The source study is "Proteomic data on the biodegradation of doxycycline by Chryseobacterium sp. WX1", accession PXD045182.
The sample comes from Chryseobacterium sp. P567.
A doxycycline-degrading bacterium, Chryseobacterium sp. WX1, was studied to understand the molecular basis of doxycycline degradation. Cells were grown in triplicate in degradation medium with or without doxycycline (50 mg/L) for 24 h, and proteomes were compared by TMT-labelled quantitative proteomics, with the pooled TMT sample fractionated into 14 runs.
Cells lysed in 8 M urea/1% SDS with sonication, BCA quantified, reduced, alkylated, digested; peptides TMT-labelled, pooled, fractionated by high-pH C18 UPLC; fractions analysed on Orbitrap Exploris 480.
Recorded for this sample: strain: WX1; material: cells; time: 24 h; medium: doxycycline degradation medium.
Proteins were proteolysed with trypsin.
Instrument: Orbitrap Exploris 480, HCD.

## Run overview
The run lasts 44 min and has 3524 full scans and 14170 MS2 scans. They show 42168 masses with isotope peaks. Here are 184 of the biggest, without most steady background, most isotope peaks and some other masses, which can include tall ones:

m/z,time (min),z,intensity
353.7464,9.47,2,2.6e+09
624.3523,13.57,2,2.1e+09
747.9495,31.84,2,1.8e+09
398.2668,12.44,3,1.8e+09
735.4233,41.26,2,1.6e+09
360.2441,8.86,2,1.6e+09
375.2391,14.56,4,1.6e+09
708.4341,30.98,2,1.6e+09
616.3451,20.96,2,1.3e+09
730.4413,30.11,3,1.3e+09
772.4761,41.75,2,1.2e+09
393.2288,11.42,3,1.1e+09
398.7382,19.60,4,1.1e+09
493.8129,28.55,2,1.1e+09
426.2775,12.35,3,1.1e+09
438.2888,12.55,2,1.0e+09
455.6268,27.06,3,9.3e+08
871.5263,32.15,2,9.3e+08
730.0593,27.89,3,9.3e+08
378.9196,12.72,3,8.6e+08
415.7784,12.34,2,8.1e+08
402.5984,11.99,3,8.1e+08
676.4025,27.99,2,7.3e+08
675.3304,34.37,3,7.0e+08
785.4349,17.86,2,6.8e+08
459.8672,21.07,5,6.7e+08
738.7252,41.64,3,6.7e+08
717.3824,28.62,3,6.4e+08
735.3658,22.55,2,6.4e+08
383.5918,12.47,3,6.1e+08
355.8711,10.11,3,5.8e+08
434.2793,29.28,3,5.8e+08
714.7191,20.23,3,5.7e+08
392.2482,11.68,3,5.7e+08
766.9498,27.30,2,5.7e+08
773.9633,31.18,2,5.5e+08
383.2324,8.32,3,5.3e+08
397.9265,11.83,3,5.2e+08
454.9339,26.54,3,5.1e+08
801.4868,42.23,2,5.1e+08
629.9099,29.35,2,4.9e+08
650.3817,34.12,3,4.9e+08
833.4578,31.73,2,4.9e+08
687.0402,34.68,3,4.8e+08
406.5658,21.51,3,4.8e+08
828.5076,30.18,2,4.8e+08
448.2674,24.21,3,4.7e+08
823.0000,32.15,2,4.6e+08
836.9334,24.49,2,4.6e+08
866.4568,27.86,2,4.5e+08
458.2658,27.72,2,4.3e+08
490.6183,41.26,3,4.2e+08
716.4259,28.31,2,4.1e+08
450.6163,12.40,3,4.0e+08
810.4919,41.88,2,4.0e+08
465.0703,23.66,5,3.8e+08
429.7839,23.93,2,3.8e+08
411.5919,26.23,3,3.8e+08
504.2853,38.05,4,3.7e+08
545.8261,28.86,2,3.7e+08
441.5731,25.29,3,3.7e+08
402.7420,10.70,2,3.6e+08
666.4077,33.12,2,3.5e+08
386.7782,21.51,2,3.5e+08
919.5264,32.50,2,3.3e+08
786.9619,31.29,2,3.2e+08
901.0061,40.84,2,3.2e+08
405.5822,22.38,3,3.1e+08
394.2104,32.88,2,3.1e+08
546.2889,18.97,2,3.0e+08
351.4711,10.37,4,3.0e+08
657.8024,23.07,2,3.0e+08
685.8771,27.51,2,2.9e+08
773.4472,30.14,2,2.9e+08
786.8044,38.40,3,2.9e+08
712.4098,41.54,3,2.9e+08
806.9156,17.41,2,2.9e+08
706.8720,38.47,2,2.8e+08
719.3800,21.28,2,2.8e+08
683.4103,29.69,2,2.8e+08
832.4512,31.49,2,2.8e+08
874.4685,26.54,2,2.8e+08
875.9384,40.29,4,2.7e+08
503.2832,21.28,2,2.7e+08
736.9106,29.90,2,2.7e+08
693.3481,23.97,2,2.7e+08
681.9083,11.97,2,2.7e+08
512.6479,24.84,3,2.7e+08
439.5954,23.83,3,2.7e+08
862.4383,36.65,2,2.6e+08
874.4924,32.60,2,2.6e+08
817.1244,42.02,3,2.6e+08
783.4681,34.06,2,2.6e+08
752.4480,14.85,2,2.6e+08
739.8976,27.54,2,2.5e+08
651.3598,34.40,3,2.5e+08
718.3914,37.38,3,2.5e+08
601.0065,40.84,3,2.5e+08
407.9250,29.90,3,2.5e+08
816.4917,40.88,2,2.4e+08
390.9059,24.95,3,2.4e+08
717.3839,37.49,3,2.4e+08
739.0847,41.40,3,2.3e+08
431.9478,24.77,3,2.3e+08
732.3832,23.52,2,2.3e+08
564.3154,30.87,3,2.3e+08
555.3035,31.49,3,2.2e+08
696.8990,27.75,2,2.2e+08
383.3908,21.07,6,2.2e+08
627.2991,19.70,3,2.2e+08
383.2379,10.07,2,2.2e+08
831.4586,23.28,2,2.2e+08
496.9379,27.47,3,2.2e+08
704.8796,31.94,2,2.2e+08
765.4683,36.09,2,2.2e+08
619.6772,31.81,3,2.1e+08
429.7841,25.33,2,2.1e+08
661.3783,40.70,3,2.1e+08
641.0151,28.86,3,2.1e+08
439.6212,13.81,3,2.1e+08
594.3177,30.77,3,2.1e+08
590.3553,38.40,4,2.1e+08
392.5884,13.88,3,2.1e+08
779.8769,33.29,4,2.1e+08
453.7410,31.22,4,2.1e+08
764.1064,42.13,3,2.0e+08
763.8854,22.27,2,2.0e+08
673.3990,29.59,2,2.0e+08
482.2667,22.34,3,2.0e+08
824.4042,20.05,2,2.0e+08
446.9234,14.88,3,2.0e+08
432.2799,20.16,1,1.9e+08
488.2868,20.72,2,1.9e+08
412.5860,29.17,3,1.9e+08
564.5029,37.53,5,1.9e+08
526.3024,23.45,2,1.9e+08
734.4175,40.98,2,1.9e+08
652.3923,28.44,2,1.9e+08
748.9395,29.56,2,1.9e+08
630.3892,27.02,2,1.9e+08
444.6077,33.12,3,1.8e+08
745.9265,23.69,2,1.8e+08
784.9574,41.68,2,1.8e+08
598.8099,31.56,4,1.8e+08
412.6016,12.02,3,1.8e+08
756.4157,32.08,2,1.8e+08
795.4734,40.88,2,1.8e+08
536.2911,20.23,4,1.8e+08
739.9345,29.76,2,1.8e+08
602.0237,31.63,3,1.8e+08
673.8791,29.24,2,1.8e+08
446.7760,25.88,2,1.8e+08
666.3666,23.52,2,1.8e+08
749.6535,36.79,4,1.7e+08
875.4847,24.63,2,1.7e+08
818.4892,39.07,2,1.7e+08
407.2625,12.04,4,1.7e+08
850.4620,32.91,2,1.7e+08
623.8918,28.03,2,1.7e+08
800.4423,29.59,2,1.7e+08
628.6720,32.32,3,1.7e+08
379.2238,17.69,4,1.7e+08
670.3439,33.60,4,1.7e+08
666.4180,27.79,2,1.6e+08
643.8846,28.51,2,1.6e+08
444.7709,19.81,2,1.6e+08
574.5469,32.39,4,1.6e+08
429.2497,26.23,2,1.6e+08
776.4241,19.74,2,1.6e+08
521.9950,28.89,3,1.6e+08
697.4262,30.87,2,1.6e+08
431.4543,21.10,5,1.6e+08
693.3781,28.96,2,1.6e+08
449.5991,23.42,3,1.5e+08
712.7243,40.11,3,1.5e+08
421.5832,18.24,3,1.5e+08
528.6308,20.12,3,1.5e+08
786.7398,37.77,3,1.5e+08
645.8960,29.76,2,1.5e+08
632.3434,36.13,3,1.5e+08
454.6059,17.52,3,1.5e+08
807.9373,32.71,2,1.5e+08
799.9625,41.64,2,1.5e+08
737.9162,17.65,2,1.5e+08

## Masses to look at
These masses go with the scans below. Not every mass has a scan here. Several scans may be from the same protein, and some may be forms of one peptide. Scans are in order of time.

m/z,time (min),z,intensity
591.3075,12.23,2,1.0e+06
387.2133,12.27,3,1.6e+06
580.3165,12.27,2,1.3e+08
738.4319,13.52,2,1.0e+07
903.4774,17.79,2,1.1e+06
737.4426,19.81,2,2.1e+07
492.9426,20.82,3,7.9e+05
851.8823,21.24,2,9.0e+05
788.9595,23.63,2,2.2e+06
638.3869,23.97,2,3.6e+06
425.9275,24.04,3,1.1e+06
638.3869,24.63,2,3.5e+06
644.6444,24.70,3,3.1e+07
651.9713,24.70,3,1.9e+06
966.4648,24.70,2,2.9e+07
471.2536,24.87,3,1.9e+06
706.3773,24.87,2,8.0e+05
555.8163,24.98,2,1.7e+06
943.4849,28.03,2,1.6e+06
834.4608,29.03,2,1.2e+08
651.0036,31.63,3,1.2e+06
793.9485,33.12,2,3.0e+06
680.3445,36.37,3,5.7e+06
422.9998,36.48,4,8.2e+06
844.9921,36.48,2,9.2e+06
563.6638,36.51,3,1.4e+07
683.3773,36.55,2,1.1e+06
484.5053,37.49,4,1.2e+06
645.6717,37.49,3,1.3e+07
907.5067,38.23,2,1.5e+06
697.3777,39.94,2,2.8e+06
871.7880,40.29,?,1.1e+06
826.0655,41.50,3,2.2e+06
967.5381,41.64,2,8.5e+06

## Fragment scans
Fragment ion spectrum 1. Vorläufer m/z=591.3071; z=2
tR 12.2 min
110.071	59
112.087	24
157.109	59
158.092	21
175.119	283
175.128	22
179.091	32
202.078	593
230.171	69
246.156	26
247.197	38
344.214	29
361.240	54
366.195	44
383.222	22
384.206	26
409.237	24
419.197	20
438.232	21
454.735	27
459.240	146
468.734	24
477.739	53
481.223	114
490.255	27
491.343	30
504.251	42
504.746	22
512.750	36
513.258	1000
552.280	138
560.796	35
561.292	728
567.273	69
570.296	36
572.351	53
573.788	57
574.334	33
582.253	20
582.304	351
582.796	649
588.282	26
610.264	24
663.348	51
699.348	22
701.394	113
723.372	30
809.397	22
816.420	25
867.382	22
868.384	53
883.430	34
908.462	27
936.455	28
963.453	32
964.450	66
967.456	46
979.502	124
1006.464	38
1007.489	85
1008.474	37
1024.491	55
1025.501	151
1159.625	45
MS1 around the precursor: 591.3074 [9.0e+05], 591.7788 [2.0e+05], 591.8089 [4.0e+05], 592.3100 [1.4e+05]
Peptide: (tmt)-NDEQVVAR, carrying a sodium ion in place of a proton (+21.982 Da) at an undetermined site, 0.90
Protein: MotA/TolQ/ExbB proton channel family protein (EU348_01915, A0A411DHX4, Chryseobacterium indologenes)
Peaks accounted for: 175.12 -> y1 | 246.16 -> y2 | 572.35 -> y5 | 701.39 -> y6 | 344.21 -> b1 | 481.22 -> b2 | 610.26 -> b3 | 936.46 -> b6 | 1007.49 -> b7 | 157.11 -> y1-H2O | 158.09 -> y1-NH3 | 908.46 -> a6 | 979.50 -> a7 | 582.30 -> parent-H2O++ | 582.80 -> parent-NH3++ | 112.09 -> R-NH3 immonium | 230.17 -> cleaved tag

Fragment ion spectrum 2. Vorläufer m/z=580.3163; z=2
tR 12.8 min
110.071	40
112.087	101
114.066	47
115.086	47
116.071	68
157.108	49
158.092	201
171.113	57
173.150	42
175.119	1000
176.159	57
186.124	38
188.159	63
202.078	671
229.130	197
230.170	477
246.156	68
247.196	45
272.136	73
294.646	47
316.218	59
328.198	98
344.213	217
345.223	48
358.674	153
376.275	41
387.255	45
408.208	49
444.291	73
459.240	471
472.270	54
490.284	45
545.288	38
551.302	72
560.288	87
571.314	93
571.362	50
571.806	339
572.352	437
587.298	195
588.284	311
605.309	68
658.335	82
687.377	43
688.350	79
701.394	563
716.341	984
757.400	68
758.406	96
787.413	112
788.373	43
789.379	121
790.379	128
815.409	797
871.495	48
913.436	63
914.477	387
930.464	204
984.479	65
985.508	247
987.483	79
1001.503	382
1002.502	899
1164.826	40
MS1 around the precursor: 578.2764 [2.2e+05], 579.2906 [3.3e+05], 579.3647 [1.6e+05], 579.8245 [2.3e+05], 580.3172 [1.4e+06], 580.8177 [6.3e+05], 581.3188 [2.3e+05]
Against scan 1, the neutral mass is about 21.98 Da lighter. The peaks in common include scan 1's b1, y1, y2, y5 and y6. Shifted by that mass: that scan's b2 to 459.24, b3 to 588.28, b6 to 914.48, b7 to 985.51.
Peptide: (tmt)-NDEQVVAR, 0.99
Protein: MotA/TolQ/ExbB proton channel family protein (EU348_01915, A0A411DHX4, Chryseobacterium indologenes)
Peaks accounted for: 175.12 -> y1 | 246.16 -> y2 | 345.22 -> y3 | 444.29 -> y4 | 572.35 -> y5 | 701.39 -> y6 | 344.21 -> b1 | 459.24 -> b2 | 588.28 -> b3 | 716.34 -> b4 | 815.41 -> b5 | 914.48 -> b6 | 985.51 -> b7 | 157.11 -> y1-H2O | 158.09 -> y1-NH3 | 229.13 -> y2-NH3 | 328.20 -> y3-NH3 | 316.22 -> a1 | 560.29 -> a3 | 688.35 -> a4 | 787.41 -> a5 | 571.31 -> parent-H2O++ | 571.81 -> parent-NH3++ | 171.11 -> int. VA | 112.09 -> R-NH3 immonium | 230.17 -> cleaved tag

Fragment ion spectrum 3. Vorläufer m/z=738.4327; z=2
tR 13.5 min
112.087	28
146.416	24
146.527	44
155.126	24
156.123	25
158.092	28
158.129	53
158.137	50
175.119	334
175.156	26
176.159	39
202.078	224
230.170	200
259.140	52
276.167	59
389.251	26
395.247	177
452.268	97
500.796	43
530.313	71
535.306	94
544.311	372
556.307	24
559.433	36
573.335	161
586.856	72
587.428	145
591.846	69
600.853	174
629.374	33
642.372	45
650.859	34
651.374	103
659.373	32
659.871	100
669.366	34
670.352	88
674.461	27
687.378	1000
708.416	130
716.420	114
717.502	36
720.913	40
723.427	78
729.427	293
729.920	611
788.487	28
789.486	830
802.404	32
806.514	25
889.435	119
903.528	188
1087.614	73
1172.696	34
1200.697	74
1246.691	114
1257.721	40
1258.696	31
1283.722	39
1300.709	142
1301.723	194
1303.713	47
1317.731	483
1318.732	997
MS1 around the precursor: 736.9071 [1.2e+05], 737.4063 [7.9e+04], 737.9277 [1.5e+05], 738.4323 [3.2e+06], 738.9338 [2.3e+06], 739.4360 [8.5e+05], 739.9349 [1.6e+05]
Peptide: (tmt)-K(tmt)SDNPSITR, 0.99
Protein: ATP-dependent Clp protease ATP-binding subunit ClpX (clpX, A0A411DSL8, Chryseobacterium indologenes)
Peaks accounted for: 175.12 -> y1 | 276.17 -> y2 | 389.25 -> y3 | 573.34 -> y5 | 687.38 -> y6 | 802.40 -> y7 | 889.44 -> y8 | 587.43 -> b1 | 674.46 -> b2 | 789.49 -> b3 | 903.53 -> b4 | 452.27 -> b4++ | 500.80 -> b5++ | 1087.61 -> b6 | 544.31 -> b6++ | 1200.70 -> b7 | 600.85 -> b7++ | 651.37 -> b8++ | 158.09 -> y1-NH3 | 259.14 -> y2-NH3 | 556.31 -> y5-NH3 | 669.37 -> y6-H2O | 670.35 -> y6-NH3 | 535.31 -> b6-H2O++ | 591.85 -> b7-H2O++ | 642.37 -> b8-H2O++ | 559.43 -> a1 | 1172.70 -> a7 | 729.43 -> parent-H2O++ | 729.92 -> parent-NH3++ | 112.09 -> R-NH3 immonium | 230.17 -> cleaved tag

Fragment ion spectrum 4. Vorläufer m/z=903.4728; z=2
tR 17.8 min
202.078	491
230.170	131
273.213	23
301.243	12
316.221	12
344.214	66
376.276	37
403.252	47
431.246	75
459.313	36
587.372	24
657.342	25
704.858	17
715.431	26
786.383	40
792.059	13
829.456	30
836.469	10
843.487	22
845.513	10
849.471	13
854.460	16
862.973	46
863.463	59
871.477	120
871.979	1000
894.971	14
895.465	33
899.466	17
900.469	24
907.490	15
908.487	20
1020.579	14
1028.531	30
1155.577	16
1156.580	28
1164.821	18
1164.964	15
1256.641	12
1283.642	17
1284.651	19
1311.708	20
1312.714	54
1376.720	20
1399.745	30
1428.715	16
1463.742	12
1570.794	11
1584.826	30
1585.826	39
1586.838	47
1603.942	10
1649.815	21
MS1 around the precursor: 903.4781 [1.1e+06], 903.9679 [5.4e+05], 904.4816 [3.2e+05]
Peptide: (tmt)-NSPEEIQQQM(ox)K(tmt), 0.90
Protein: Urocanate hydratase (hutU, A0A411DMG6, Chryseobacterium indologenes)
Peaks accounted for: 376.28 -> y1 | 907.49 -> y5 | 1020.58 -> y6 | 344.21 -> b1 | 431.25 -> b2 | 657.34 -> b4 | 786.38 -> b5 | 899.47 -> b6 | 1155.58 -> b8 | 1283.64 -> b9 | 459.31 -> y2-CH4SO | 587.37 -> y3-CH4SO | 715.43 -> y4-CH4SO | 843.49 -> y5-CH4SO | 1311.71 -> y9-CH4SO | 316.22 -> a1 | 403.25 -> a2 | 871.48 -> a6 | 894.97 -> parent-NH3++ | 230.17 -> cleaved tag | 1284.65 -> b9 M+1

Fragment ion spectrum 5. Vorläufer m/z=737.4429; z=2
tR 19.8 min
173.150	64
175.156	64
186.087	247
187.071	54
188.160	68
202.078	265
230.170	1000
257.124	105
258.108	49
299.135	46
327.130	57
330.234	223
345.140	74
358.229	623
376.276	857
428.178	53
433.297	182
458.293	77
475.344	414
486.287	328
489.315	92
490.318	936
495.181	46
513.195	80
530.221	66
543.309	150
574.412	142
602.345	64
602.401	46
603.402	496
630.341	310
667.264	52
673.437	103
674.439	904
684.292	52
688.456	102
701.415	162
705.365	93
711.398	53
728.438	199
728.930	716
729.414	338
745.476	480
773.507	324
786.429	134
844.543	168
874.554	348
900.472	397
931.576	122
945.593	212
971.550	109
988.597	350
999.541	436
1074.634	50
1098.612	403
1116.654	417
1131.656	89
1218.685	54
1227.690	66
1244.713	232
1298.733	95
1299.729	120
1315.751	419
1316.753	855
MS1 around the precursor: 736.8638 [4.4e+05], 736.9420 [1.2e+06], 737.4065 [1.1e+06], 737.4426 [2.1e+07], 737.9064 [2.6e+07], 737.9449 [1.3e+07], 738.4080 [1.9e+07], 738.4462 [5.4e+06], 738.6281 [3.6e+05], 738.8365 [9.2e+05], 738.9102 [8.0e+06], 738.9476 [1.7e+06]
Peptide: (tmt)-QQGSVGNVVK(tmt), 0.99
Protein: MotA/TolQ/ExbB proton channel family protein (EU348_01915, A0A411DHX4, Chryseobacterium indologenes)
Peaks accounted for: 376.28 -> y1 | 475.34 -> y2 | 574.41 -> y3 | 688.46 -> y4 | 745.48 -> y5 | 844.54 -> y6 | 931.58 -> y7 | 988.60 -> y8 | 1116.65 -> y9 | 358.23 -> b1 | 486.29 -> b2 | 543.31 -> b3 | 630.34 -> b4 | 729.41 -> b5 | 786.43 -> b6 | 900.47 -> b7 | 999.54 -> b8 | 1098.61 -> b9 | 711.40 -> b5-H2O | 330.23 -> a1 | 458.29 -> a2 | 602.35 -> a4 | 701.42 -> a5 | 971.55 -> a8 | 728.44 -> parent-H2O++ | 728.93 -> parent-NH3++ | 186.09 -> int. QG | 230.17 -> cleaved tag

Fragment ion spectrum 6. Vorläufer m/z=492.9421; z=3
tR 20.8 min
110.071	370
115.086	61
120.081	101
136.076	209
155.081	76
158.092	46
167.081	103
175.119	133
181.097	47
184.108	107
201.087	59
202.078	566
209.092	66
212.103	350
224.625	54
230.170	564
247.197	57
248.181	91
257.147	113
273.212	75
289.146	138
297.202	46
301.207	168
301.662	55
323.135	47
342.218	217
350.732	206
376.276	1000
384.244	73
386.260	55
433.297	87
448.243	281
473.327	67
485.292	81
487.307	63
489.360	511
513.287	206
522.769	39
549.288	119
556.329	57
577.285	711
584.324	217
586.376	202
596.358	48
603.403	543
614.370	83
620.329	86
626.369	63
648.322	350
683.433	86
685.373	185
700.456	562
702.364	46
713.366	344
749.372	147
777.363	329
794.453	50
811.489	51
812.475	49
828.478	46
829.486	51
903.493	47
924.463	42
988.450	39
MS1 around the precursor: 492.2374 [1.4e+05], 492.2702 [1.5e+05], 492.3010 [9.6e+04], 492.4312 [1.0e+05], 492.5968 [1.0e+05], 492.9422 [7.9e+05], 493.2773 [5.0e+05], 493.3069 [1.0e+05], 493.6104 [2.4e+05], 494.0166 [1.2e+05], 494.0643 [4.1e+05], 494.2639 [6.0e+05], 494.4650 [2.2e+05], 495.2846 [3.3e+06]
Peptide: (tmt)-AM(ox)EAEPNLK(tmt), 0.99
Protein: Urocanate hydratase (hutU, A0A411DMG6, Chryseobacterium indologenes)
Peaks accounted for: 376.28 -> y1 | 489.36 -> y2 | 603.40 -> y3 | 700.46 -> y4 | 350.73 -> y4++ | 301.21 -> b1 | 448.24 -> b2 | 577.29 -> b3 | 648.32 -> b4 | 777.36 -> b5 | 586.38 -> y3-NH3 | 683.43 -> y4-NH3 | 342.22 -> y4-NH3++ | 811.49 -> y5-H2O | 812.48 -> y5-NH3 | 384.24 -> b2-CH4SO | 513.29 -> b3-CH4SO | 584.32 -> b4-CH4SO | 713.37 -> b5-CH4SO | 924.46 -> b7-CH4SO | 273.21 -> a1 | 549.29 -> a3 | 620.33 -> a4 | 749.37 -> a5 | 184.11 -> int. PN-CO | 201.09 -> int. EA | 212.10 -> int. PN | 230.17 -> cleaved tag

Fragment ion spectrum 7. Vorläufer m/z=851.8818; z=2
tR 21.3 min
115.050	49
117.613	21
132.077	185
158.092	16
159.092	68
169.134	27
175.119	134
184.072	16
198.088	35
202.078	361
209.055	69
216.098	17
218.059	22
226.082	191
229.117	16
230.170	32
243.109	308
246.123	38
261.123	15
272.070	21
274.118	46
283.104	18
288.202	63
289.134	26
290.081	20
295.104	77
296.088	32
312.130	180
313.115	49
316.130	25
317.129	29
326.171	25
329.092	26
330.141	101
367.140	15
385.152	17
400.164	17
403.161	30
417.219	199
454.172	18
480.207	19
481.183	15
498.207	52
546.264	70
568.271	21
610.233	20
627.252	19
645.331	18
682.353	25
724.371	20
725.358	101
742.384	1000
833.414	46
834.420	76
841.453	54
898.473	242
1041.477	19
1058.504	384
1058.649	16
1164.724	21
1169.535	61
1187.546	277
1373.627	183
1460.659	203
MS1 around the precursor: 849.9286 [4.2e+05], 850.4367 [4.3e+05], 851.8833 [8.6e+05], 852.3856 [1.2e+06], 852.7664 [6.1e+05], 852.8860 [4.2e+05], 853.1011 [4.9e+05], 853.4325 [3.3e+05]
Peptide: NQSWEC(cam)GVPVEGNAR, 0.99
Protein: NADH-quinone oxidoreductase subunit A (nuoA, A0A1Z3W830, Chryseobacterium indologenes)
Peaks accounted for: 175.12 -> y1 | 417.22 -> y4 | 546.26 -> y5 | 645.33 -> y6 | 742.38 -> y7 | 841.45 -> y8 | 898.47 -> y9 | 1058.50 -> y10 | 1187.55 -> y11 | 1373.63 -> y12 | 1460.66 -> y13 | 243.11 -> b2 | 330.14 -> b3 | 158.09 -> y1-NH3 | 724.37 -> y7-H2O | 725.36 -> y7-NH3 | 1041.48 -> y10-NH3 | 1169.54 -> y11-H2O | 226.08 -> b2-NH3 | 312.13 -> b3-H2O | 313.12 -> b3-NH3 | 498.21 -> b4-H2O | 627.25 -> b5-H2O | 198.09 -> int. QS-H2O | 216.10 -> int. QS | 218.06 -> int. C(cam)G | 229.12 -> int. VE | 246.12 -> int. SW-CO | 272.07 -> int. EC(cam)-H2O | 274.12 -> int. SW | 290.08 -> int. EC(cam) | 316.13 -> int. WE | 317.13 -> int. C(cam)GV | 326.17 -> int. PVE | 385.15 -> int. SWE-H2O | 403.16 -> int. SWE | 568.27 -> int. PVEGNA | 159.09 -> W immonium

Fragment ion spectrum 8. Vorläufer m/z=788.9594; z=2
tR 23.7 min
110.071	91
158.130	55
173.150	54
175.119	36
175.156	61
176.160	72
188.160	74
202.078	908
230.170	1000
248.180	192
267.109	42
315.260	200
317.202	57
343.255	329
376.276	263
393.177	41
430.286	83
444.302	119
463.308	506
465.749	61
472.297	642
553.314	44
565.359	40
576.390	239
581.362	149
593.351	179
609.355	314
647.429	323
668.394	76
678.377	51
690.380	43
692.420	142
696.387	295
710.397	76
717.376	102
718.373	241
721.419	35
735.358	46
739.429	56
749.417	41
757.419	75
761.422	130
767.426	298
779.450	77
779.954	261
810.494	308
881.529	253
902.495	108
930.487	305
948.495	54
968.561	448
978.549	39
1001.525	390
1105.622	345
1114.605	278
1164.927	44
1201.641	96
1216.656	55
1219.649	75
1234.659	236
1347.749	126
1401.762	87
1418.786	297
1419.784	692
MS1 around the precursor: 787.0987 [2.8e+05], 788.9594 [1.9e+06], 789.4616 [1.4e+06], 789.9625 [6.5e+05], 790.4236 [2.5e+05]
Peptide: (tmt)-LEHSAYAISK(tmt), 0.99
Protein: NAD-dependent epimerase/dehydratase family protein (EU348_03700, A0A411DIW4, Chryseobacterium indologenes)
Peaks accounted for: 376.28 -> y1 | 463.31 -> y2 | 576.39 -> y3 | 647.43 -> y4 | 810.49 -> y5 | 881.53 -> y6 | 968.56 -> y7 | 1105.62 -> y8 | 553.31 -> y8++ | 1234.66 -> y9 | 343.26 -> b1 | 472.30 -> b2 | 609.36 -> b3 | 696.39 -> b4 | 767.43 -> b5 | 930.49 -> b6 | 465.75 -> b6++ | 1001.53 -> b7 | 1114.61 -> b8 | 1201.64 -> b9 | 1216.66 -> y9-H2O | 678.38 -> b4-H2O | 749.42 -> b5-H2O | 315.26 -> a1 | 444.30 -> a2 | 581.36 -> a3 | 668.39 -> a4 | 739.43 -> a5 | 902.50 -> a6 | 779.95 -> parent-H2O++ | 267.11 -> int. EH | 393.18 -> int. SAYA | 110.07 -> H immonium | 230.17 -> cleaved tag

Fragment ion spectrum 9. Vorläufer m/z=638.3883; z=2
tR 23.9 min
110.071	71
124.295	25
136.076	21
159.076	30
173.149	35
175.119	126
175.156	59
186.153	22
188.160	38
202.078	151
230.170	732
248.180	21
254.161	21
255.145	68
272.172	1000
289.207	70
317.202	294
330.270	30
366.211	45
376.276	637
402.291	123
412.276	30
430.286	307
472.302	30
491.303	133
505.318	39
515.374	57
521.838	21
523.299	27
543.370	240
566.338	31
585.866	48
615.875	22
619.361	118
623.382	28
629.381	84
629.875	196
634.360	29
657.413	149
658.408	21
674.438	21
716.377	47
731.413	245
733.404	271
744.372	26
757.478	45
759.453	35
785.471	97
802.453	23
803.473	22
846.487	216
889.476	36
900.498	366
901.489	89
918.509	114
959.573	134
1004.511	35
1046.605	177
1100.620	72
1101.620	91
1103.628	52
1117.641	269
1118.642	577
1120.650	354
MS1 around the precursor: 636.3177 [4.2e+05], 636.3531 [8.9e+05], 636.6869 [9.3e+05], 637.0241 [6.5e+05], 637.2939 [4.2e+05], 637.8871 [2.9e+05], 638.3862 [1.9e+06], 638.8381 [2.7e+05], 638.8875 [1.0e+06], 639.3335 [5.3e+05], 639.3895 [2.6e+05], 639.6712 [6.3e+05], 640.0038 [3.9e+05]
Peptide: (tmt)-SLLNQN(deam)K(tmt), 0.99
Protein: MotA/TolQ/ExbB proton channel family protein (EU348_01915, A0A411DHX4, Chryseobacterium indologenes)
Peaks accounted for: 376.28 -> y1 | 491.30 -> y2 | 619.36 -> y3 | 733.40 -> y4 | 846.49 -> y5 | 959.57 -> y6 | 317.20 -> b1 | 430.29 -> b2 | 543.37 -> b3 | 657.41 -> b4 | 785.47 -> b5 | 900.50 -> b6 | 716.38 -> y4-NH3 | 412.28 -> b2-H2O | 289.21 -> a1 | 402.29 -> a2 | 515.37 -> a3 | 757.48 -> a5 | 629.38 -> parent-H2O++ | 629.88 -> parent-NH3++ | 230.17 -> cleaved tag

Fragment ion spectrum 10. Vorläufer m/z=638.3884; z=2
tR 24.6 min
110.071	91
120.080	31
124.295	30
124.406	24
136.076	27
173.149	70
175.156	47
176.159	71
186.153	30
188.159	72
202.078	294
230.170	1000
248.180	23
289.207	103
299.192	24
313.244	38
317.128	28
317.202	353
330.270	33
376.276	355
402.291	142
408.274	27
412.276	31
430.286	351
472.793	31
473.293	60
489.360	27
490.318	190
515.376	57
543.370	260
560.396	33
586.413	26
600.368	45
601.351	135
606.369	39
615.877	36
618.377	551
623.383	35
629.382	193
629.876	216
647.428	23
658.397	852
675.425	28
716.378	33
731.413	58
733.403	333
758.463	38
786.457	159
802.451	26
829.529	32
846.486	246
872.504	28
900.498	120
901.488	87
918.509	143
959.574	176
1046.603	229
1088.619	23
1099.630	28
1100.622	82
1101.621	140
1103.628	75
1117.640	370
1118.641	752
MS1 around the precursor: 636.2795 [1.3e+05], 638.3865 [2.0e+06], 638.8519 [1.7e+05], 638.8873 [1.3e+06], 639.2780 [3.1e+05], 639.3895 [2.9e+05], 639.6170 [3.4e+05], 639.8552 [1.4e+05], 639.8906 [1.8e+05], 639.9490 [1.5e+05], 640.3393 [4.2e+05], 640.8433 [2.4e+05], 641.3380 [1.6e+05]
The same precursor as scan 9. A modification may sit on another residue here, which would move the fragments between the two sites. Recurring here: that scan's b1, b2, b3, b6, y1, y4, y5 and y6.
Peptide: (tmt)-SLLN(deam)QNK(tmt), 0.99
Protein: MotA/TolQ/ExbB proton channel family protein (EU348_01915, A0A411DHX4, Chryseobacterium indologenes)
Peaks accounted for: 376.28 -> y1 | 490.32 -> y2 | 618.38 -> y3 | 733.40 -> y4 | 846.49 -> y5 | 959.57 -> y6 | 317.20 -> b1 | 430.29 -> b2 | 543.37 -> b3 | 658.40 -> b4 | 786.46 -> b5 | 900.50 -> b6 | 473.29 -> y2-NH3 | 600.37 -> y3-H2O | 601.35 -> y3-NH3 | 716.38 -> y4-NH3 | 412.28 -> b2-H2O | 289.21 -> a1 | 402.29 -> a2 | 515.38 -> a3 | 758.46 -> a5 | 872.50 -> a6 | 629.38 -> parent-H2O++ | 629.88 -> parent-NH3++ | 230.17 -> cleaved tag

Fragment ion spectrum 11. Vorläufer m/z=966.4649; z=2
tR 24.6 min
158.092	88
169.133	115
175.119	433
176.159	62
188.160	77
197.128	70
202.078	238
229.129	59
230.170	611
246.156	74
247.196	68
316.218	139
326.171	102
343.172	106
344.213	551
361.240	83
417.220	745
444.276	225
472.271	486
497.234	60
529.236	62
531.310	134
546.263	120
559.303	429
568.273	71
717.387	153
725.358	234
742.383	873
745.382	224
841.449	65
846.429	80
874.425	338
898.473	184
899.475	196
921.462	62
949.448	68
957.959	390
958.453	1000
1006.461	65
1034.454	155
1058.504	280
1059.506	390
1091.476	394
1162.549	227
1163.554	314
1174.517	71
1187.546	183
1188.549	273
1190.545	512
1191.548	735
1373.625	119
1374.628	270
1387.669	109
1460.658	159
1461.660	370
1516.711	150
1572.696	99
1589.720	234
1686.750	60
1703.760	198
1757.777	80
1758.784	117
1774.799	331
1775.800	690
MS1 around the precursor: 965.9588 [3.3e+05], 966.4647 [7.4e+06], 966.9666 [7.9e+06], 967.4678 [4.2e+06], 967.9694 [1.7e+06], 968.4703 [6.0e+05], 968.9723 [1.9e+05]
Compared with scan 7, the neutral mass is about 229.17 Da heavier. The peaks in common include scan 7's y5, y7, y8, y9, y10, y11, y12 and y13. Moved by the same mass: scan 7's b2 to 472.27, b3 to 559.30.
Peptide: (tmt)-NQSWEC(cam)GVPVEGNAR, 0.99
Protein: NADH-quinone oxidoreductase subunit A (nuoA, A0A1Z3W830, Chryseobacterium indologenes)
Peaks accounted for: 175.12 -> y1 | 246.16 -> y2 | 417.22 -> y4 | 546.26 -> y5 | 742.38 -> y7 | 841.45 -> y8 | 898.47 -> y9 | 1058.50 -> y10 | 1187.55 -> y11 | 1373.63 -> y12 | 1460.66 -> y13 | 344.21 -> b1 | 472.27 -> b2 | 559.30 -> b3 | 745.38 -> b4 | 874.43 -> b5 | 1034.45 -> b6 | 1091.48 -> b7 | 1190.55 -> b8 | 158.09 -> y1-NH3 | 229.13 -> y2-NH3 | 343.17 -> y3-NH3 | 529.24 -> y5-NH3 | 725.36 -> y7-NH3 | 316.22 -> a1 | 444.28 -> a2 | 531.31 -> a3 | 717.39 -> a4 | 846.43 -> a5 | 1006.46 -> a6 | 1162.55 -> a8 | 957.96 -> parent-NH3++ | 169.13 -> int. VP-CO | 197.13 -> int. VP | 326.17 -> int. PVE | 497.23 -> int. PVEGN | 568.27 -> int. PVEGNA | 230.17 -> cleaved tag | 899.48 -> y9 M+1 | 1163.55 -> a8 M+1 | 1191.55 -> b8 M+1

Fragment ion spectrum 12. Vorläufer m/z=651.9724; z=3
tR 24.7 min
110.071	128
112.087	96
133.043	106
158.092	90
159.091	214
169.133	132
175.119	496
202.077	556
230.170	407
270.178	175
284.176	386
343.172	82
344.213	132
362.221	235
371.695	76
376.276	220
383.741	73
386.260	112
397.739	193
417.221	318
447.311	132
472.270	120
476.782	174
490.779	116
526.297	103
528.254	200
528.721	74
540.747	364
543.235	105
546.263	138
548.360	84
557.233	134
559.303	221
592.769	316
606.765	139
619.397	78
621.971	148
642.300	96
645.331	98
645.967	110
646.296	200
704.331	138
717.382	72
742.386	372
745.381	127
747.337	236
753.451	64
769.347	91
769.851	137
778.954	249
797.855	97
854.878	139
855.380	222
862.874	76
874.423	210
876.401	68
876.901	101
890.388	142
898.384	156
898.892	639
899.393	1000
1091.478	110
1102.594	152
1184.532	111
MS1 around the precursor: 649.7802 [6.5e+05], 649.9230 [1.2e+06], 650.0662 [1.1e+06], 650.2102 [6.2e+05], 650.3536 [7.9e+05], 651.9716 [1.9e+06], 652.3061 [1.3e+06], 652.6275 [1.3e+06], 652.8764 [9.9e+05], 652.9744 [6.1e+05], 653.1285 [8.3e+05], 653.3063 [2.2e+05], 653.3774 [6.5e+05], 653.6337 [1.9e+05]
Peptide: none found

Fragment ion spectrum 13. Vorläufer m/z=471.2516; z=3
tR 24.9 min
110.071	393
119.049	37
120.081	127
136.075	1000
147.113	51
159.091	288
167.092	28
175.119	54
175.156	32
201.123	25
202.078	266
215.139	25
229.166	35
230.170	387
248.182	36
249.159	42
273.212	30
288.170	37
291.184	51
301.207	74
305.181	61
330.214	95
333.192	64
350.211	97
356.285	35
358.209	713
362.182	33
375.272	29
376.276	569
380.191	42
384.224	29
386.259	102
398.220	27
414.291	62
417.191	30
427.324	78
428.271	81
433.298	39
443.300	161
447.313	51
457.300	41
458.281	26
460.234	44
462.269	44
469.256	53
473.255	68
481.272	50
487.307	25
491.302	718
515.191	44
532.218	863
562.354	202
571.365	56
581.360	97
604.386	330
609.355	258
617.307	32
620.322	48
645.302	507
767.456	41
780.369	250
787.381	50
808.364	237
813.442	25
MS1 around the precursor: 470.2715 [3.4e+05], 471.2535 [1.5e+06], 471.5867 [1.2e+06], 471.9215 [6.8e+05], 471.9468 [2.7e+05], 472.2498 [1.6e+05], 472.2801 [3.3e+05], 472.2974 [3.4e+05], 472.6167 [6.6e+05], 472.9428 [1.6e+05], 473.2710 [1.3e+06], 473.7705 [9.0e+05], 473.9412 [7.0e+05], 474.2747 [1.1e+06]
Peptide: RMEDLYLDK(tmt), 0.99
Protein: Endoribonuclease YbeY (ybeY, A0A411DS27, Chryseobacterium indologenes)
Peaks accounted for: 376.28 -> y1 | 491.30 -> y2 | 604.39 -> y3 | 767.46 -> y4 | 384.22 -> y4++ | 417.19 -> b3 | 532.22 -> b4 | 645.30 -> b5 | 808.36 -> b6 | 515.19 -> b4-NH3 | 617.31 -> a5 | 780.37 -> a6 | 136.08 -> Y immonium | 230.17 -> cleaved tag

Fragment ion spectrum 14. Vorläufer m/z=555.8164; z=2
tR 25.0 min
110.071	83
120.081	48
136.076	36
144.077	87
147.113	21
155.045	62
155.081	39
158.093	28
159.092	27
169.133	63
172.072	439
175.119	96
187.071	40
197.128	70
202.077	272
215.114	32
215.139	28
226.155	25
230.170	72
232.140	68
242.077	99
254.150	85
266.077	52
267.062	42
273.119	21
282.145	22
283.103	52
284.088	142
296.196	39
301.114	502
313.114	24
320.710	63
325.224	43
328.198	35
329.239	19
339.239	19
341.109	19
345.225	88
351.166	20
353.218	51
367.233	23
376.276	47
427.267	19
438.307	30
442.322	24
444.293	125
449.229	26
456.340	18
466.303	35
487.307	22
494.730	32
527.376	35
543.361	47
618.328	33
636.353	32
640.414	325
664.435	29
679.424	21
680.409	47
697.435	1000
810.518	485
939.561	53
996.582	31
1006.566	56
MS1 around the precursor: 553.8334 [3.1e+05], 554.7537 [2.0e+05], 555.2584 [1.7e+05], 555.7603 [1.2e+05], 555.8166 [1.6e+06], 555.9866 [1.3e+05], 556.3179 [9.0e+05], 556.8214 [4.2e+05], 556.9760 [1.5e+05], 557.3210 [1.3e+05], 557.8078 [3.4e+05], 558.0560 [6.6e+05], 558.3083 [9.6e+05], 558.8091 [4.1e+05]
Peptide: NGEIGPVVLGR, 0.99
Protein: Urocanate hydratase (hutU, A0A411DMG6, Chryseobacterium indologenes)
Peaks accounted for: 175.12 -> y1 | 232.14 -> y2 | 345.23 -> y3 | 444.29 -> y4 | 543.36 -> y5 | 640.41 -> y6 | 320.71 -> y6++ | 697.44 -> y7 | 810.52 -> y8 | 939.56 -> y9 | 996.58 -> y10 | 172.07 -> b2 | 301.11 -> b3 | 158.09 -> y1-NH3 | 215.11 -> y2-NH3 | 328.20 -> y3-NH3 | 427.27 -> y4-NH3 | 680.41 -> y7-NH3 | 155.05 -> b2-NH3 | 283.10 -> b3-H2O | 284.09 -> b3-NH3 | 144.08 -> a2 | 273.12 -> a3 | 155.08 -> int. GP | 169.13 -> int. PV-CO | 187.07 -> int. GE | 197.13 -> int. PV | 254.15 -> int. GPV | 296.20 -> int. PVV | 353.22 -> int. GPVV | 367.23 -> int. IGPV | 466.30 -> int. PVVLG

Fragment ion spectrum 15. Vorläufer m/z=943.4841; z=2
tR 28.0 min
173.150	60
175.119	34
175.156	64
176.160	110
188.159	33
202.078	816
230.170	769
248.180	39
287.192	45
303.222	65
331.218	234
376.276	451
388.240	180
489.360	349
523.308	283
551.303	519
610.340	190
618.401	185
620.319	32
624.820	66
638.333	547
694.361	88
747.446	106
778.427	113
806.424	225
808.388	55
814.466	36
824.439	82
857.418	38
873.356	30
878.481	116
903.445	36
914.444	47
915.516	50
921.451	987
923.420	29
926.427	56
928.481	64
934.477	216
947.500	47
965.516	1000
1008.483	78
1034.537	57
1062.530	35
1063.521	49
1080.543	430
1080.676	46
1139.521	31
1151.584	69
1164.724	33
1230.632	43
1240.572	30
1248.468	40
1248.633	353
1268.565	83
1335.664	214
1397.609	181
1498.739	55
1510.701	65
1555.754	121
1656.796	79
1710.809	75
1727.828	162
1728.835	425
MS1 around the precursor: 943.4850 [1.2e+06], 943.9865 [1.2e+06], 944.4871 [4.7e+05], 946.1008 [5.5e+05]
Peptide: no reliable match

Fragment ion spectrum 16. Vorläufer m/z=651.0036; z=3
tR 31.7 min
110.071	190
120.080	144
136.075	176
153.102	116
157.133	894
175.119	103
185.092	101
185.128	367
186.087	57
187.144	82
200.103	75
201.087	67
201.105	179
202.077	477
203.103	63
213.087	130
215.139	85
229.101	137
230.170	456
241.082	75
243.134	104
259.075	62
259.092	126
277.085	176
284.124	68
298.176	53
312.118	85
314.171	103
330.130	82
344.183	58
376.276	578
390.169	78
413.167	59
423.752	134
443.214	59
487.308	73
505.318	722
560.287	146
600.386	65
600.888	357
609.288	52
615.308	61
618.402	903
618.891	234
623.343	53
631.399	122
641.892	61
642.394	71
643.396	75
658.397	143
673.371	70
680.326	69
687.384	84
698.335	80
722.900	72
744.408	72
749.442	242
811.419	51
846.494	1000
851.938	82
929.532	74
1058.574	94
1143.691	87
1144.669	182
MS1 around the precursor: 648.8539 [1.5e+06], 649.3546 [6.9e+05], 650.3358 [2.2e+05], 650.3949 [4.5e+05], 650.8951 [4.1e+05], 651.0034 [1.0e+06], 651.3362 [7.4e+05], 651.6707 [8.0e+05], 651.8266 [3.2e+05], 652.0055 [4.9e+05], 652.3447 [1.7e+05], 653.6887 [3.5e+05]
Peptide: AIEEATTLEM(ox)PMLEK(tmt), 0.99
Protein: MotA/TolQ/ExbB proton channel family protein (EU348_01915, A0A411DHX4, Chryseobacterium indologenes)
Peaks accounted for: 376.28 -> y1 | 505.32 -> y2 | 618.40 -> y3 | 749.44 -> y4 | 846.49 -> y5 | 423.75 -> y5++ | 185.13 -> b2 | 314.17 -> b3 | 443.21 -> b4 | 487.31 -> y2-H2O | 600.39 -> y3-H2O | 929.53 -> y6-CH4SO | 1058.57 -> y7-CH4SO | 698.34 -> b7-H2O | 811.42 -> b8-H2O | 157.13 -> a2 | 185.09 -> int. TT-H2O | 187.14 -> int. TL-CO | 201.09 -> int. EA | 201.11 -> int. PM-CO | 203.10 -> int. TT | 215.14 -> int. TL | 229.10 -> int. PM | 241.08 -> int. EE-H2O | 243.13 -> int. IE | 259.08 -> int. EM(ox)-H2O | 259.09 -> int. EE | 277.09 -> int. EM(ox) | 312.12 -> int. EEA-H2O | 330.13 -> int. EEA | 344.18 -> int. TLE | 390.17 -> int. LEM(ox) | 230.17 -> cleaved tag

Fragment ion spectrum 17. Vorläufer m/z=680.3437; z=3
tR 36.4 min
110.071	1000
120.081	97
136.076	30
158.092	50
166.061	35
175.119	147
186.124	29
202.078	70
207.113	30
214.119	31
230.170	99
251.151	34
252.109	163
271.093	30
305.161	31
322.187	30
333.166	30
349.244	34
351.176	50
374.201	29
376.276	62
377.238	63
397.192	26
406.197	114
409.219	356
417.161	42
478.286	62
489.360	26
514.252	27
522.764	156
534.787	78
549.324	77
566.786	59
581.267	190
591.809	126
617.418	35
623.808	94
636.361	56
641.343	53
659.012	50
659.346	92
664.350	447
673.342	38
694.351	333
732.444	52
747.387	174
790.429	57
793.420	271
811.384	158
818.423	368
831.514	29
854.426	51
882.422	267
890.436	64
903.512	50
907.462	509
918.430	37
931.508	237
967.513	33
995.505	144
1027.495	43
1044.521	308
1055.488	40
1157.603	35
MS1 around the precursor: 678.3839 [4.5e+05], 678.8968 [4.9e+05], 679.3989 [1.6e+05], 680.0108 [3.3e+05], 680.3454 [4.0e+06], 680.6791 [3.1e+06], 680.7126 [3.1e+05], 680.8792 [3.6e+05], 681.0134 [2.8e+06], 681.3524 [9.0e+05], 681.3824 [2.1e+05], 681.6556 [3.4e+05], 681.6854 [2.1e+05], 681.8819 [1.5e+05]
Peptide: (tmt)-FTADM(ox)AIHNVIGDSFR, 0.99
Protein: Urocanate hydratase (hutU, A0A411DMG6, Chryseobacterium indologenes)
Peaks accounted for: 175.12 -> y1 | 322.19 -> y2 | 409.22 -> y3 | 581.27 -> y5 | 694.35 -> y6 | 793.42 -> y7 | 907.46 -> y8 | 1044.52 -> y9 | 522.76 -> y9++ | 1157.60 -> y10 | 377.24 -> b1 | 478.29 -> b2 | 549.32 -> b3 | 664.35 -> b4 | 811.38 -> b5 | 882.42 -> b6 | 995.51 -> b7 | 566.79 -> b8++ | 623.81 -> b9++ | 673.34 -> b10++ | 158.09 -> y1-NH3 | 305.16 -> y2-NH3 | 890.44 -> y8-NH3 | 1027.50 -> y9-NH3 | 514.25 -> y9-NH3++ | 747.39 -> b5-CH4SO | 818.42 -> b6-CH4SO | 931.51 -> b7-CH4SO | 349.24 -> a1 | 854.43 -> a6 | 967.51 -> a7 | 659.01 -> parent-CH4SO+++ | 186.12 -> int. NV-CO | 214.12 -> int. NV | 251.15 -> int. IH | 252.11 -> int. HN | 351.18 -> int. HNV | 110.07 -> H immonium | 120.08 -> F immonium | 230.17 -> cleaved tag | 659.35 -> parent-CH4SO+++ M+1

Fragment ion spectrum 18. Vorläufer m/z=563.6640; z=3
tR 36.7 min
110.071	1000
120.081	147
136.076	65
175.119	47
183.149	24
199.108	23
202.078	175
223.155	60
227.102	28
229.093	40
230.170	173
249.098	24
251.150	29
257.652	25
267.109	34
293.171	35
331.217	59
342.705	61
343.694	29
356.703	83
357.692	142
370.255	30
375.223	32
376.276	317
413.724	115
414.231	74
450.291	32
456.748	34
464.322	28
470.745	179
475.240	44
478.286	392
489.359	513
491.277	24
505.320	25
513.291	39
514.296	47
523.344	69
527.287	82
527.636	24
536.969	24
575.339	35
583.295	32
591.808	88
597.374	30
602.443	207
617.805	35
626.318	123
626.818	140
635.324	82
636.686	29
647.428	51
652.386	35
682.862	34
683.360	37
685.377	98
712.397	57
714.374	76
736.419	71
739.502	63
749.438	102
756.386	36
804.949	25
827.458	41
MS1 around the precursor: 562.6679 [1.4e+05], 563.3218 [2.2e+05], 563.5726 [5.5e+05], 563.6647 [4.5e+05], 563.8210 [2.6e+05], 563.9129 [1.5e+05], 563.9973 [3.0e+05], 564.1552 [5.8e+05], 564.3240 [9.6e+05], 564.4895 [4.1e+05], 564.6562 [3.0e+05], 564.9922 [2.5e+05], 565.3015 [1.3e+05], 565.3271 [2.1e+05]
Peptide: (tmt)-FHAELIPEFK(tmt), 0.95
Protein: Urocanate hydratase (hutU, A0A411DMG6, Chryseobacterium indologenes)
Peaks accounted for: 376.28 -> y1 | 523.34 -> y2 | 652.39 -> y3 | 749.44 -> y4 | 375.22 -> y4++ | 514.30 -> b2 | 257.65 -> b2++ | 293.17 -> b3++ | 714.37 -> b4 | 357.69 -> b4++ | 827.46 -> b5 | 414.23 -> b5++ | 110.07 -> H immonium | 120.08 -> F immonium | 230.17 -> cleaved tag

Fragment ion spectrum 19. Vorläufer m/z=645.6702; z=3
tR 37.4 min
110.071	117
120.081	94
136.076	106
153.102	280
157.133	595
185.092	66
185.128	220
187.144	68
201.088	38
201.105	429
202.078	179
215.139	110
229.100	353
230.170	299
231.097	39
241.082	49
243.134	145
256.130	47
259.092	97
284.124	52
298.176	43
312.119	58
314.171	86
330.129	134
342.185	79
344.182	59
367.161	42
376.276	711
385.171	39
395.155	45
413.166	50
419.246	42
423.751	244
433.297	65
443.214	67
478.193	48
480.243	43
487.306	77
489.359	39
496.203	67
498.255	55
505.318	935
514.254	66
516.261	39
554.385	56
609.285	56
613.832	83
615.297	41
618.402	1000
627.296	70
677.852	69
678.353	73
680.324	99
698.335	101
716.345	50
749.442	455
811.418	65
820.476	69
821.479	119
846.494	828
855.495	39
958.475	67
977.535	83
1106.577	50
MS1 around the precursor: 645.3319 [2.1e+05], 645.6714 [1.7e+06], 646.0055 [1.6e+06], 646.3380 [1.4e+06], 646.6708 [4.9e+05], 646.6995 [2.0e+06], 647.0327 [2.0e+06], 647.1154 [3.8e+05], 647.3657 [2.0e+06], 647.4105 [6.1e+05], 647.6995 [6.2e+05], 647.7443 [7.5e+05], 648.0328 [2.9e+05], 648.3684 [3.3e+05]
Against scan 16, this peptide measures about 16.00 Da lighter. Shared peaks include scan 16's b3, b4, y1, y2, y3, y4, y5 and y5++.
Peptide: AIEEATTLEMPMLEK(tmt), 0.99
Protein: MotA/TolQ/ExbB proton channel family protein (EU348_01915, A0A411DHX4, Chryseobacterium indologenes)
Peaks accounted for: 376.28 -> y1 | 505.32 -> y2 | 618.40 -> y3 | 749.44 -> y4 | 846.49 -> y5 | 423.75 -> y5++ | 977.54 -> y6 | 1106.58 -> y7 | 811.42 -> y12++ | 185.13 -> b2 | 314.17 -> b3 | 443.21 -> b4 | 514.25 -> b5 | 615.30 -> b6 | 716.35 -> b7 | 958.48 -> b9 | 487.31 -> y2-H2O | 698.34 -> b7-H2O | 157.13 -> a2 | 187.14 -> int. TL-CO | 201.09 -> int. EA | 201.11 -> int. MP-CO | 215.14 -> int. TL | 229.10 -> int. MP | 231.10 -> int. EE-CO | 241.08 -> int. EE-H2O | 243.13 -> int. IE | 259.09 -> int. EE | 312.12 -> int. EEA-H2O | 330.13 -> int. EEA | 342.19 -> int. PML | 344.18 -> int. TLE | 230.17 -> cleaved tag

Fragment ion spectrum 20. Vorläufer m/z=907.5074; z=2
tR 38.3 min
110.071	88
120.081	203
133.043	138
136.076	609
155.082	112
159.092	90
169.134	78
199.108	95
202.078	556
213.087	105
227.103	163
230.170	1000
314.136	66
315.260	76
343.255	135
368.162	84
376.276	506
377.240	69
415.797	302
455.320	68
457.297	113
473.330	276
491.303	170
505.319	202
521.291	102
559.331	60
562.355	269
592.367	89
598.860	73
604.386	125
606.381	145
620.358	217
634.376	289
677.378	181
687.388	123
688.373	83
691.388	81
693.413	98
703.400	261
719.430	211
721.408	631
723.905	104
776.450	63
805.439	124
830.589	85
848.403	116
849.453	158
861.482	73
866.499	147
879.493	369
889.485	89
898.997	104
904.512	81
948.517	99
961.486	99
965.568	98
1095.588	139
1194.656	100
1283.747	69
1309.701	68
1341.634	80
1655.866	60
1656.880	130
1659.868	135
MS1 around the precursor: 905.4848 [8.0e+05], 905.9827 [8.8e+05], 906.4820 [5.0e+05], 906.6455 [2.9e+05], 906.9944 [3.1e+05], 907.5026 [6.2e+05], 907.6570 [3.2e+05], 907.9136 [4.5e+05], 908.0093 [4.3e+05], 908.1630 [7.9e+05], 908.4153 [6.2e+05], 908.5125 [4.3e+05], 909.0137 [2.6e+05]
Peptide: (tmt)-LNYVFVSAADEK(tmt), 0.99
Protein: ABC transporter permease (QX233_13965, A0AAJ1VN84, Chryseobacterium gambrini)
Peaks accounted for: 376.28 -> y1 | 505.32 -> y2 | 691.39 -> y4 | 849.45 -> y6 | 948.52 -> y7 | 1095.59 -> y8 | 343.26 -> b1 | 457.30 -> b2 | 620.36 -> b3 | 719.43 -> b4 | 866.50 -> b5 | 965.57 -> b6 | 1309.70 -> b10 | 315.26 -> a1 | 592.37 -> a3 | 899.00 -> parent-NH3++ | 120.08 -> F immonium | 136.08 -> Y immonium | 230.17 -> cleaved tag

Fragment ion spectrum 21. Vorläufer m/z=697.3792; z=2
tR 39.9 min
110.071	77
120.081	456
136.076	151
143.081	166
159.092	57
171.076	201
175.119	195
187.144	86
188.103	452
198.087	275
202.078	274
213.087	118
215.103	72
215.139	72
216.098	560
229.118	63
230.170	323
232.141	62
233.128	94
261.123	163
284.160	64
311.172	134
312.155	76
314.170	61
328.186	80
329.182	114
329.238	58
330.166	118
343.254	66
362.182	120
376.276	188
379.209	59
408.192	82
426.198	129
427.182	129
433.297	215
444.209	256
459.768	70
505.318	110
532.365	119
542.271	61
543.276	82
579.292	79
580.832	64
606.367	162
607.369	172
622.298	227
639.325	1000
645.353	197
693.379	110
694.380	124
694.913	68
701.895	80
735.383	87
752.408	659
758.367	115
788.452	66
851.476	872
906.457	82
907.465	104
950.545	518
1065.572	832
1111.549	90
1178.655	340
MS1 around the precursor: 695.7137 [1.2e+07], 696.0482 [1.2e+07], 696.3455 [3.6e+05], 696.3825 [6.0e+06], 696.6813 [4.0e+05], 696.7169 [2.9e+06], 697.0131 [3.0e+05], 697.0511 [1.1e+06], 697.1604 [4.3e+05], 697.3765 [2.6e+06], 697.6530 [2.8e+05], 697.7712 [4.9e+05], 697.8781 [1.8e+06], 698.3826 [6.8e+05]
Peptide: NTLDVVLPYFGR, 0.99
Protein: DUF4251 domain-containing protein (EU348_13425, A0A411DP49, Chryseobacterium indologenes)
Peaks accounted for: 175.12 -> y1 | 232.14 -> y2 | 379.21 -> y3 | 542.27 -> y4 | 639.33 -> y5 | 752.41 -> y6 | 851.48 -> y7 | 950.55 -> y8 | 1065.57 -> y9 | 1178.66 -> y10 | 216.10 -> b2 | 329.18 -> b3 | 444.21 -> b4 | 543.28 -> b5 | 362.18 -> y3-NH3 | 622.30 -> y5-NH3 | 735.38 -> y6-NH3 | 580.83 -> y10-H2O++ | 198.09 -> b2-H2O | 311.17 -> b3-H2O | 312.16 -> b3-NH3 | 426.20 -> b4-H2O | 427.18 -> b4-NH3 | 188.10 -> a2 | 187.14 -> int. TL-CO | 215.10 -> int. DV | 215.14 -> int. TL | 229.12 -> int. LD | 233.13 -> int. PY-CO | 261.12 -> int. PY | 314.17 -> int. DVV | 328.19 -> int. LDV | 330.17 -> int. TLD | 408.19 -> int. PYF | 120.08 -> F immonium | 136.08 -> Y immonium

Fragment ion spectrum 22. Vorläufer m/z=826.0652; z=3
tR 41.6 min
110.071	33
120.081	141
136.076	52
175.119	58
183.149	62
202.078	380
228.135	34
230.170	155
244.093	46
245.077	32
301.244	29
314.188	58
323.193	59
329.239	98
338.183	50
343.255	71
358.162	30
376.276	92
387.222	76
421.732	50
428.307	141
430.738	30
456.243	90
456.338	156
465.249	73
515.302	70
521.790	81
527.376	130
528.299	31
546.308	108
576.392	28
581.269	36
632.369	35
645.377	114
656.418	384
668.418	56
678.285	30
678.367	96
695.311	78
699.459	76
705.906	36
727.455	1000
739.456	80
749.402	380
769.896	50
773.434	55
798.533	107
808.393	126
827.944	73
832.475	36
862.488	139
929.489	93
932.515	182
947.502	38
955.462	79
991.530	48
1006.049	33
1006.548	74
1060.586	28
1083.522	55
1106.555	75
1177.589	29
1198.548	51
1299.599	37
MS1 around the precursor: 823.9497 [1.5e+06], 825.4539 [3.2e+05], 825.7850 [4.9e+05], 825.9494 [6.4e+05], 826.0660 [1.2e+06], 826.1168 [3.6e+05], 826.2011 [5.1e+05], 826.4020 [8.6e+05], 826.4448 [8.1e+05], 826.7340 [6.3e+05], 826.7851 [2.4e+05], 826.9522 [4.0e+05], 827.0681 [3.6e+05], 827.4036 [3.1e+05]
Peptide: (tmt)-IGDYAIEDATDQFLNNEYR, 0.99
Protein: tRNA pseudouridine synthase B (truB, A0A411DLJ5, Chryseobacterium indologenes)
Peaks accounted for: 175.12 -> y1 | 338.18 -> y2 | 581.27 -> y4 | 695.31 -> y5 | 808.39 -> y6 | 955.46 -> y7 | 1083.52 -> y8 | 1198.55 -> y9 | 1299.60 -> y10 | 343.26 -> b1 | 515.30 -> b3 | 678.37 -> b4 | 749.40 -> b5 | 862.49 -> b6 | 991.53 -> b7 | 1106.56 -> b8 | 1177.59 -> b9 | 678.29 -> y5-NH3 | 358.16 -> int. IED | 120.08 -> F immonium | 136.08 -> Y immonium | 230.17 -> cleaved tag

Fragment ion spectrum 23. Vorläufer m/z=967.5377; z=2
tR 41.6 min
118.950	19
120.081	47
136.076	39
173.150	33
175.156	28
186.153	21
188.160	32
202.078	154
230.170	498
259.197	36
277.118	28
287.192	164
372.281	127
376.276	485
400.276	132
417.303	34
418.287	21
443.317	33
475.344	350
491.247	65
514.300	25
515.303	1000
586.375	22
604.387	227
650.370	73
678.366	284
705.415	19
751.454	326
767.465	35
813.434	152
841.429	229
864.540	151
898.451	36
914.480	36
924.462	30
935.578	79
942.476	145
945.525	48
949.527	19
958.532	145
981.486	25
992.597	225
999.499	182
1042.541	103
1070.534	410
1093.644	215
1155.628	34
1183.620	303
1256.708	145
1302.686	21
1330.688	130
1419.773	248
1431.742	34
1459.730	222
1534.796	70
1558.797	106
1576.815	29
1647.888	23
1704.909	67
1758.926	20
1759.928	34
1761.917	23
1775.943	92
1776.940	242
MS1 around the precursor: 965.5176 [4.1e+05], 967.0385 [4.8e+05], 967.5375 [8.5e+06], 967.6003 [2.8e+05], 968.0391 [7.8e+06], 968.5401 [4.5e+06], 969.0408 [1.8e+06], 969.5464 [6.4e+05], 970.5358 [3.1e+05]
Peptide: (tmt)-GLDYYTGAIFEVK(tmt), 0.99
Protein: Histidine--tRNA ligase (hisS, A0A0N0IVS0, Chryseobacterium indologenes)
Peaks accounted for: 376.28 -> y1 | 475.34 -> y2 | 604.39 -> y3 | 751.45 -> y4 | 864.54 -> y5 | 935.58 -> y6 | 992.60 -> y7 | 1093.64 -> y8 | 1256.71 -> y9 | 1419.77 -> y10 | 1534.80 -> y11 | 1647.89 -> y12 | 287.19 -> b1 | 400.28 -> b2 | 515.30 -> b3 | 678.37 -> b4 | 841.43 -> b5 | 942.48 -> b6 | 999.50 -> b7 | 1070.53 -> b8 | 1183.62 -> b9 | 1330.69 -> b10 | 1459.73 -> b11 | 1558.80 -> b12 | 586.38 -> y3-H2O | 924.46 -> b6-H2O | 981.49 -> b7-H2O | 259.20 -> a1 | 372.28 -> a2 | 650.37 -> a4 | 813.43 -> a5 | 914.48 -> a6 | 1042.54 -> a8 | 1155.63 -> a9 | 1302.69 -> a10 | 1431.74 -> a11 | 958.53 -> parent-H2O++ | 277.12 -> int. FE | 120.08 -> F immonium | 136.08 -> Y immonium | 230.17 -> cleaved tag

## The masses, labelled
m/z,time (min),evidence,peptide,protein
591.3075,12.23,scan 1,"(tmt)-NDEQVVAR, carrying a sodium ion in place of a proton (+21.982 Da) at an undetermined site",MotA/TolQ/ExbB proton channel family protein (A0A411DHX4)
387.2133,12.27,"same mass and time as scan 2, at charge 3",(tmt)-NDEQVVAR,MotA/TolQ/ExbB proton channel family protein (A0A411DHX4)
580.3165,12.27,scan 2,(tmt)-NDEQVVAR,MotA/TolQ/ExbB proton channel family protein (A0A411DHX4)
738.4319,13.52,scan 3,(tmt)-K(tmt)SDNPSITR,clpX
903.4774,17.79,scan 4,(tmt)-NSPEEIQQQM(ox)K(tmt),hutU
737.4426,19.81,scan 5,(tmt)-QQGSVGNVVK(tmt),MotA/TolQ/ExbB proton channel family protein (A0A411DHX4)
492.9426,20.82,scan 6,(tmt)-AM(ox)EAEPNLK(tmt),hutU
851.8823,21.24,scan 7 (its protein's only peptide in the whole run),NQSWEC(cam)GVPVEGNAR,nuoA (rests on one peptide)
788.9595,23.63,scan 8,(tmt)-LEHSAYAISK(tmt),NAD-dependent epimerase/dehydratase family protein (A0A411DIW4)
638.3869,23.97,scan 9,(tmt)-SLLNQN(deam)K(tmt),MotA/TolQ/ExbB proton channel family protein (A0A411DHX4)
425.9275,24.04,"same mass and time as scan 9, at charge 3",(tmt)-SLLNQN(deam)K(tmt),MotA/TolQ/ExbB proton channel family protein (A0A411DHX4)
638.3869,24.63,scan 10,(tmt)-SLLN(deam)QNK(tmt),MotA/TolQ/ExbB proton channel family protein (A0A411DHX4)
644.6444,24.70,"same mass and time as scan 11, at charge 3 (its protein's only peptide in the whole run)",(tmt)-NQSWEC(cam)GVPVEGNAR,nuoA (rests on one peptide)
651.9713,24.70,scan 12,unknown,-
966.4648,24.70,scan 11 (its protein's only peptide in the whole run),(tmt)-NQSWEC(cam)GVPVEGNAR,nuoA (rests on one peptide)
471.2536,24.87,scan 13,RMEDLYLDK(tmt),ybeY
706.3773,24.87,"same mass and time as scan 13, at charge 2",RMEDLYLDK(tmt),ybeY
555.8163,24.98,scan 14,NGEIGPVVLGR,hutU
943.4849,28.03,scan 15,unknown,-
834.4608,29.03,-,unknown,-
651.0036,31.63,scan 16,AIEEATTLEM(ox)PMLEK(tmt),MotA/TolQ/ExbB proton channel family protein (A0A411DHX4)
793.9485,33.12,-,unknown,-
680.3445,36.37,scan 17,(tmt)-FTADM(ox)AIHNVIGDSFR,hutU
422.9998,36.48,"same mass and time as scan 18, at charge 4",(tmt)-FHAELIPEFK(tmt),hutU
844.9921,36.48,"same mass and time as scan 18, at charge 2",(tmt)-FHAELIPEFK(tmt),hutU
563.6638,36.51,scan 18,(tmt)-FHAELIPEFK(tmt),hutU
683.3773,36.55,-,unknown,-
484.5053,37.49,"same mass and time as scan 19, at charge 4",AIEEATTLEMPMLEK(tmt),MotA/TolQ/ExbB proton channel family protein (A0A411DHX4)
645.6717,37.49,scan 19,AIEEATTLEMPMLEK(tmt),MotA/TolQ/ExbB proton channel family protein (A0A411DHX4)
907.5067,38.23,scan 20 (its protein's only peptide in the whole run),(tmt)-LNYVFVSAADEK(tmt),ABC transporter permease (A0AAJ1VN84) (rests on one peptide)
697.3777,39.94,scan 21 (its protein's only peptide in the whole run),NTLDVVLPYFGR,DUF4251 domain-containing protein (A0A411DP49) (rests on one peptide)
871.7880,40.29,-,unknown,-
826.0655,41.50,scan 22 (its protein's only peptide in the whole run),(tmt)-IGDYAIEDATDQFLNNEYR,truB (rests on one peptide)
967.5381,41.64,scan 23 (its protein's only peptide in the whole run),(tmt)-GLDYYTGAIFEVK(tmt),hisS (rests on one peptide)

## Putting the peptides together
- Scans 1, 2, 5, 9, 10, 16 and 19: 4 peptides of MotA/TolQ/ExbB proton channel family protein (EU348_01915, A0A411DHX4, Chryseobacterium indologenes). These scans cover residues 8-15, 123-129, 140-149 and 176-190 of its 287 residues.
- Scans 4, 6, 14, 17 and 18: 5 peptides of Urocanate hydratase (hutU, A0A411DMG6, Chryseobacterium indologenes). These scans cover residues 55-64, 472-482, 525-535, 559-574 and 641-649 of its 661 residues.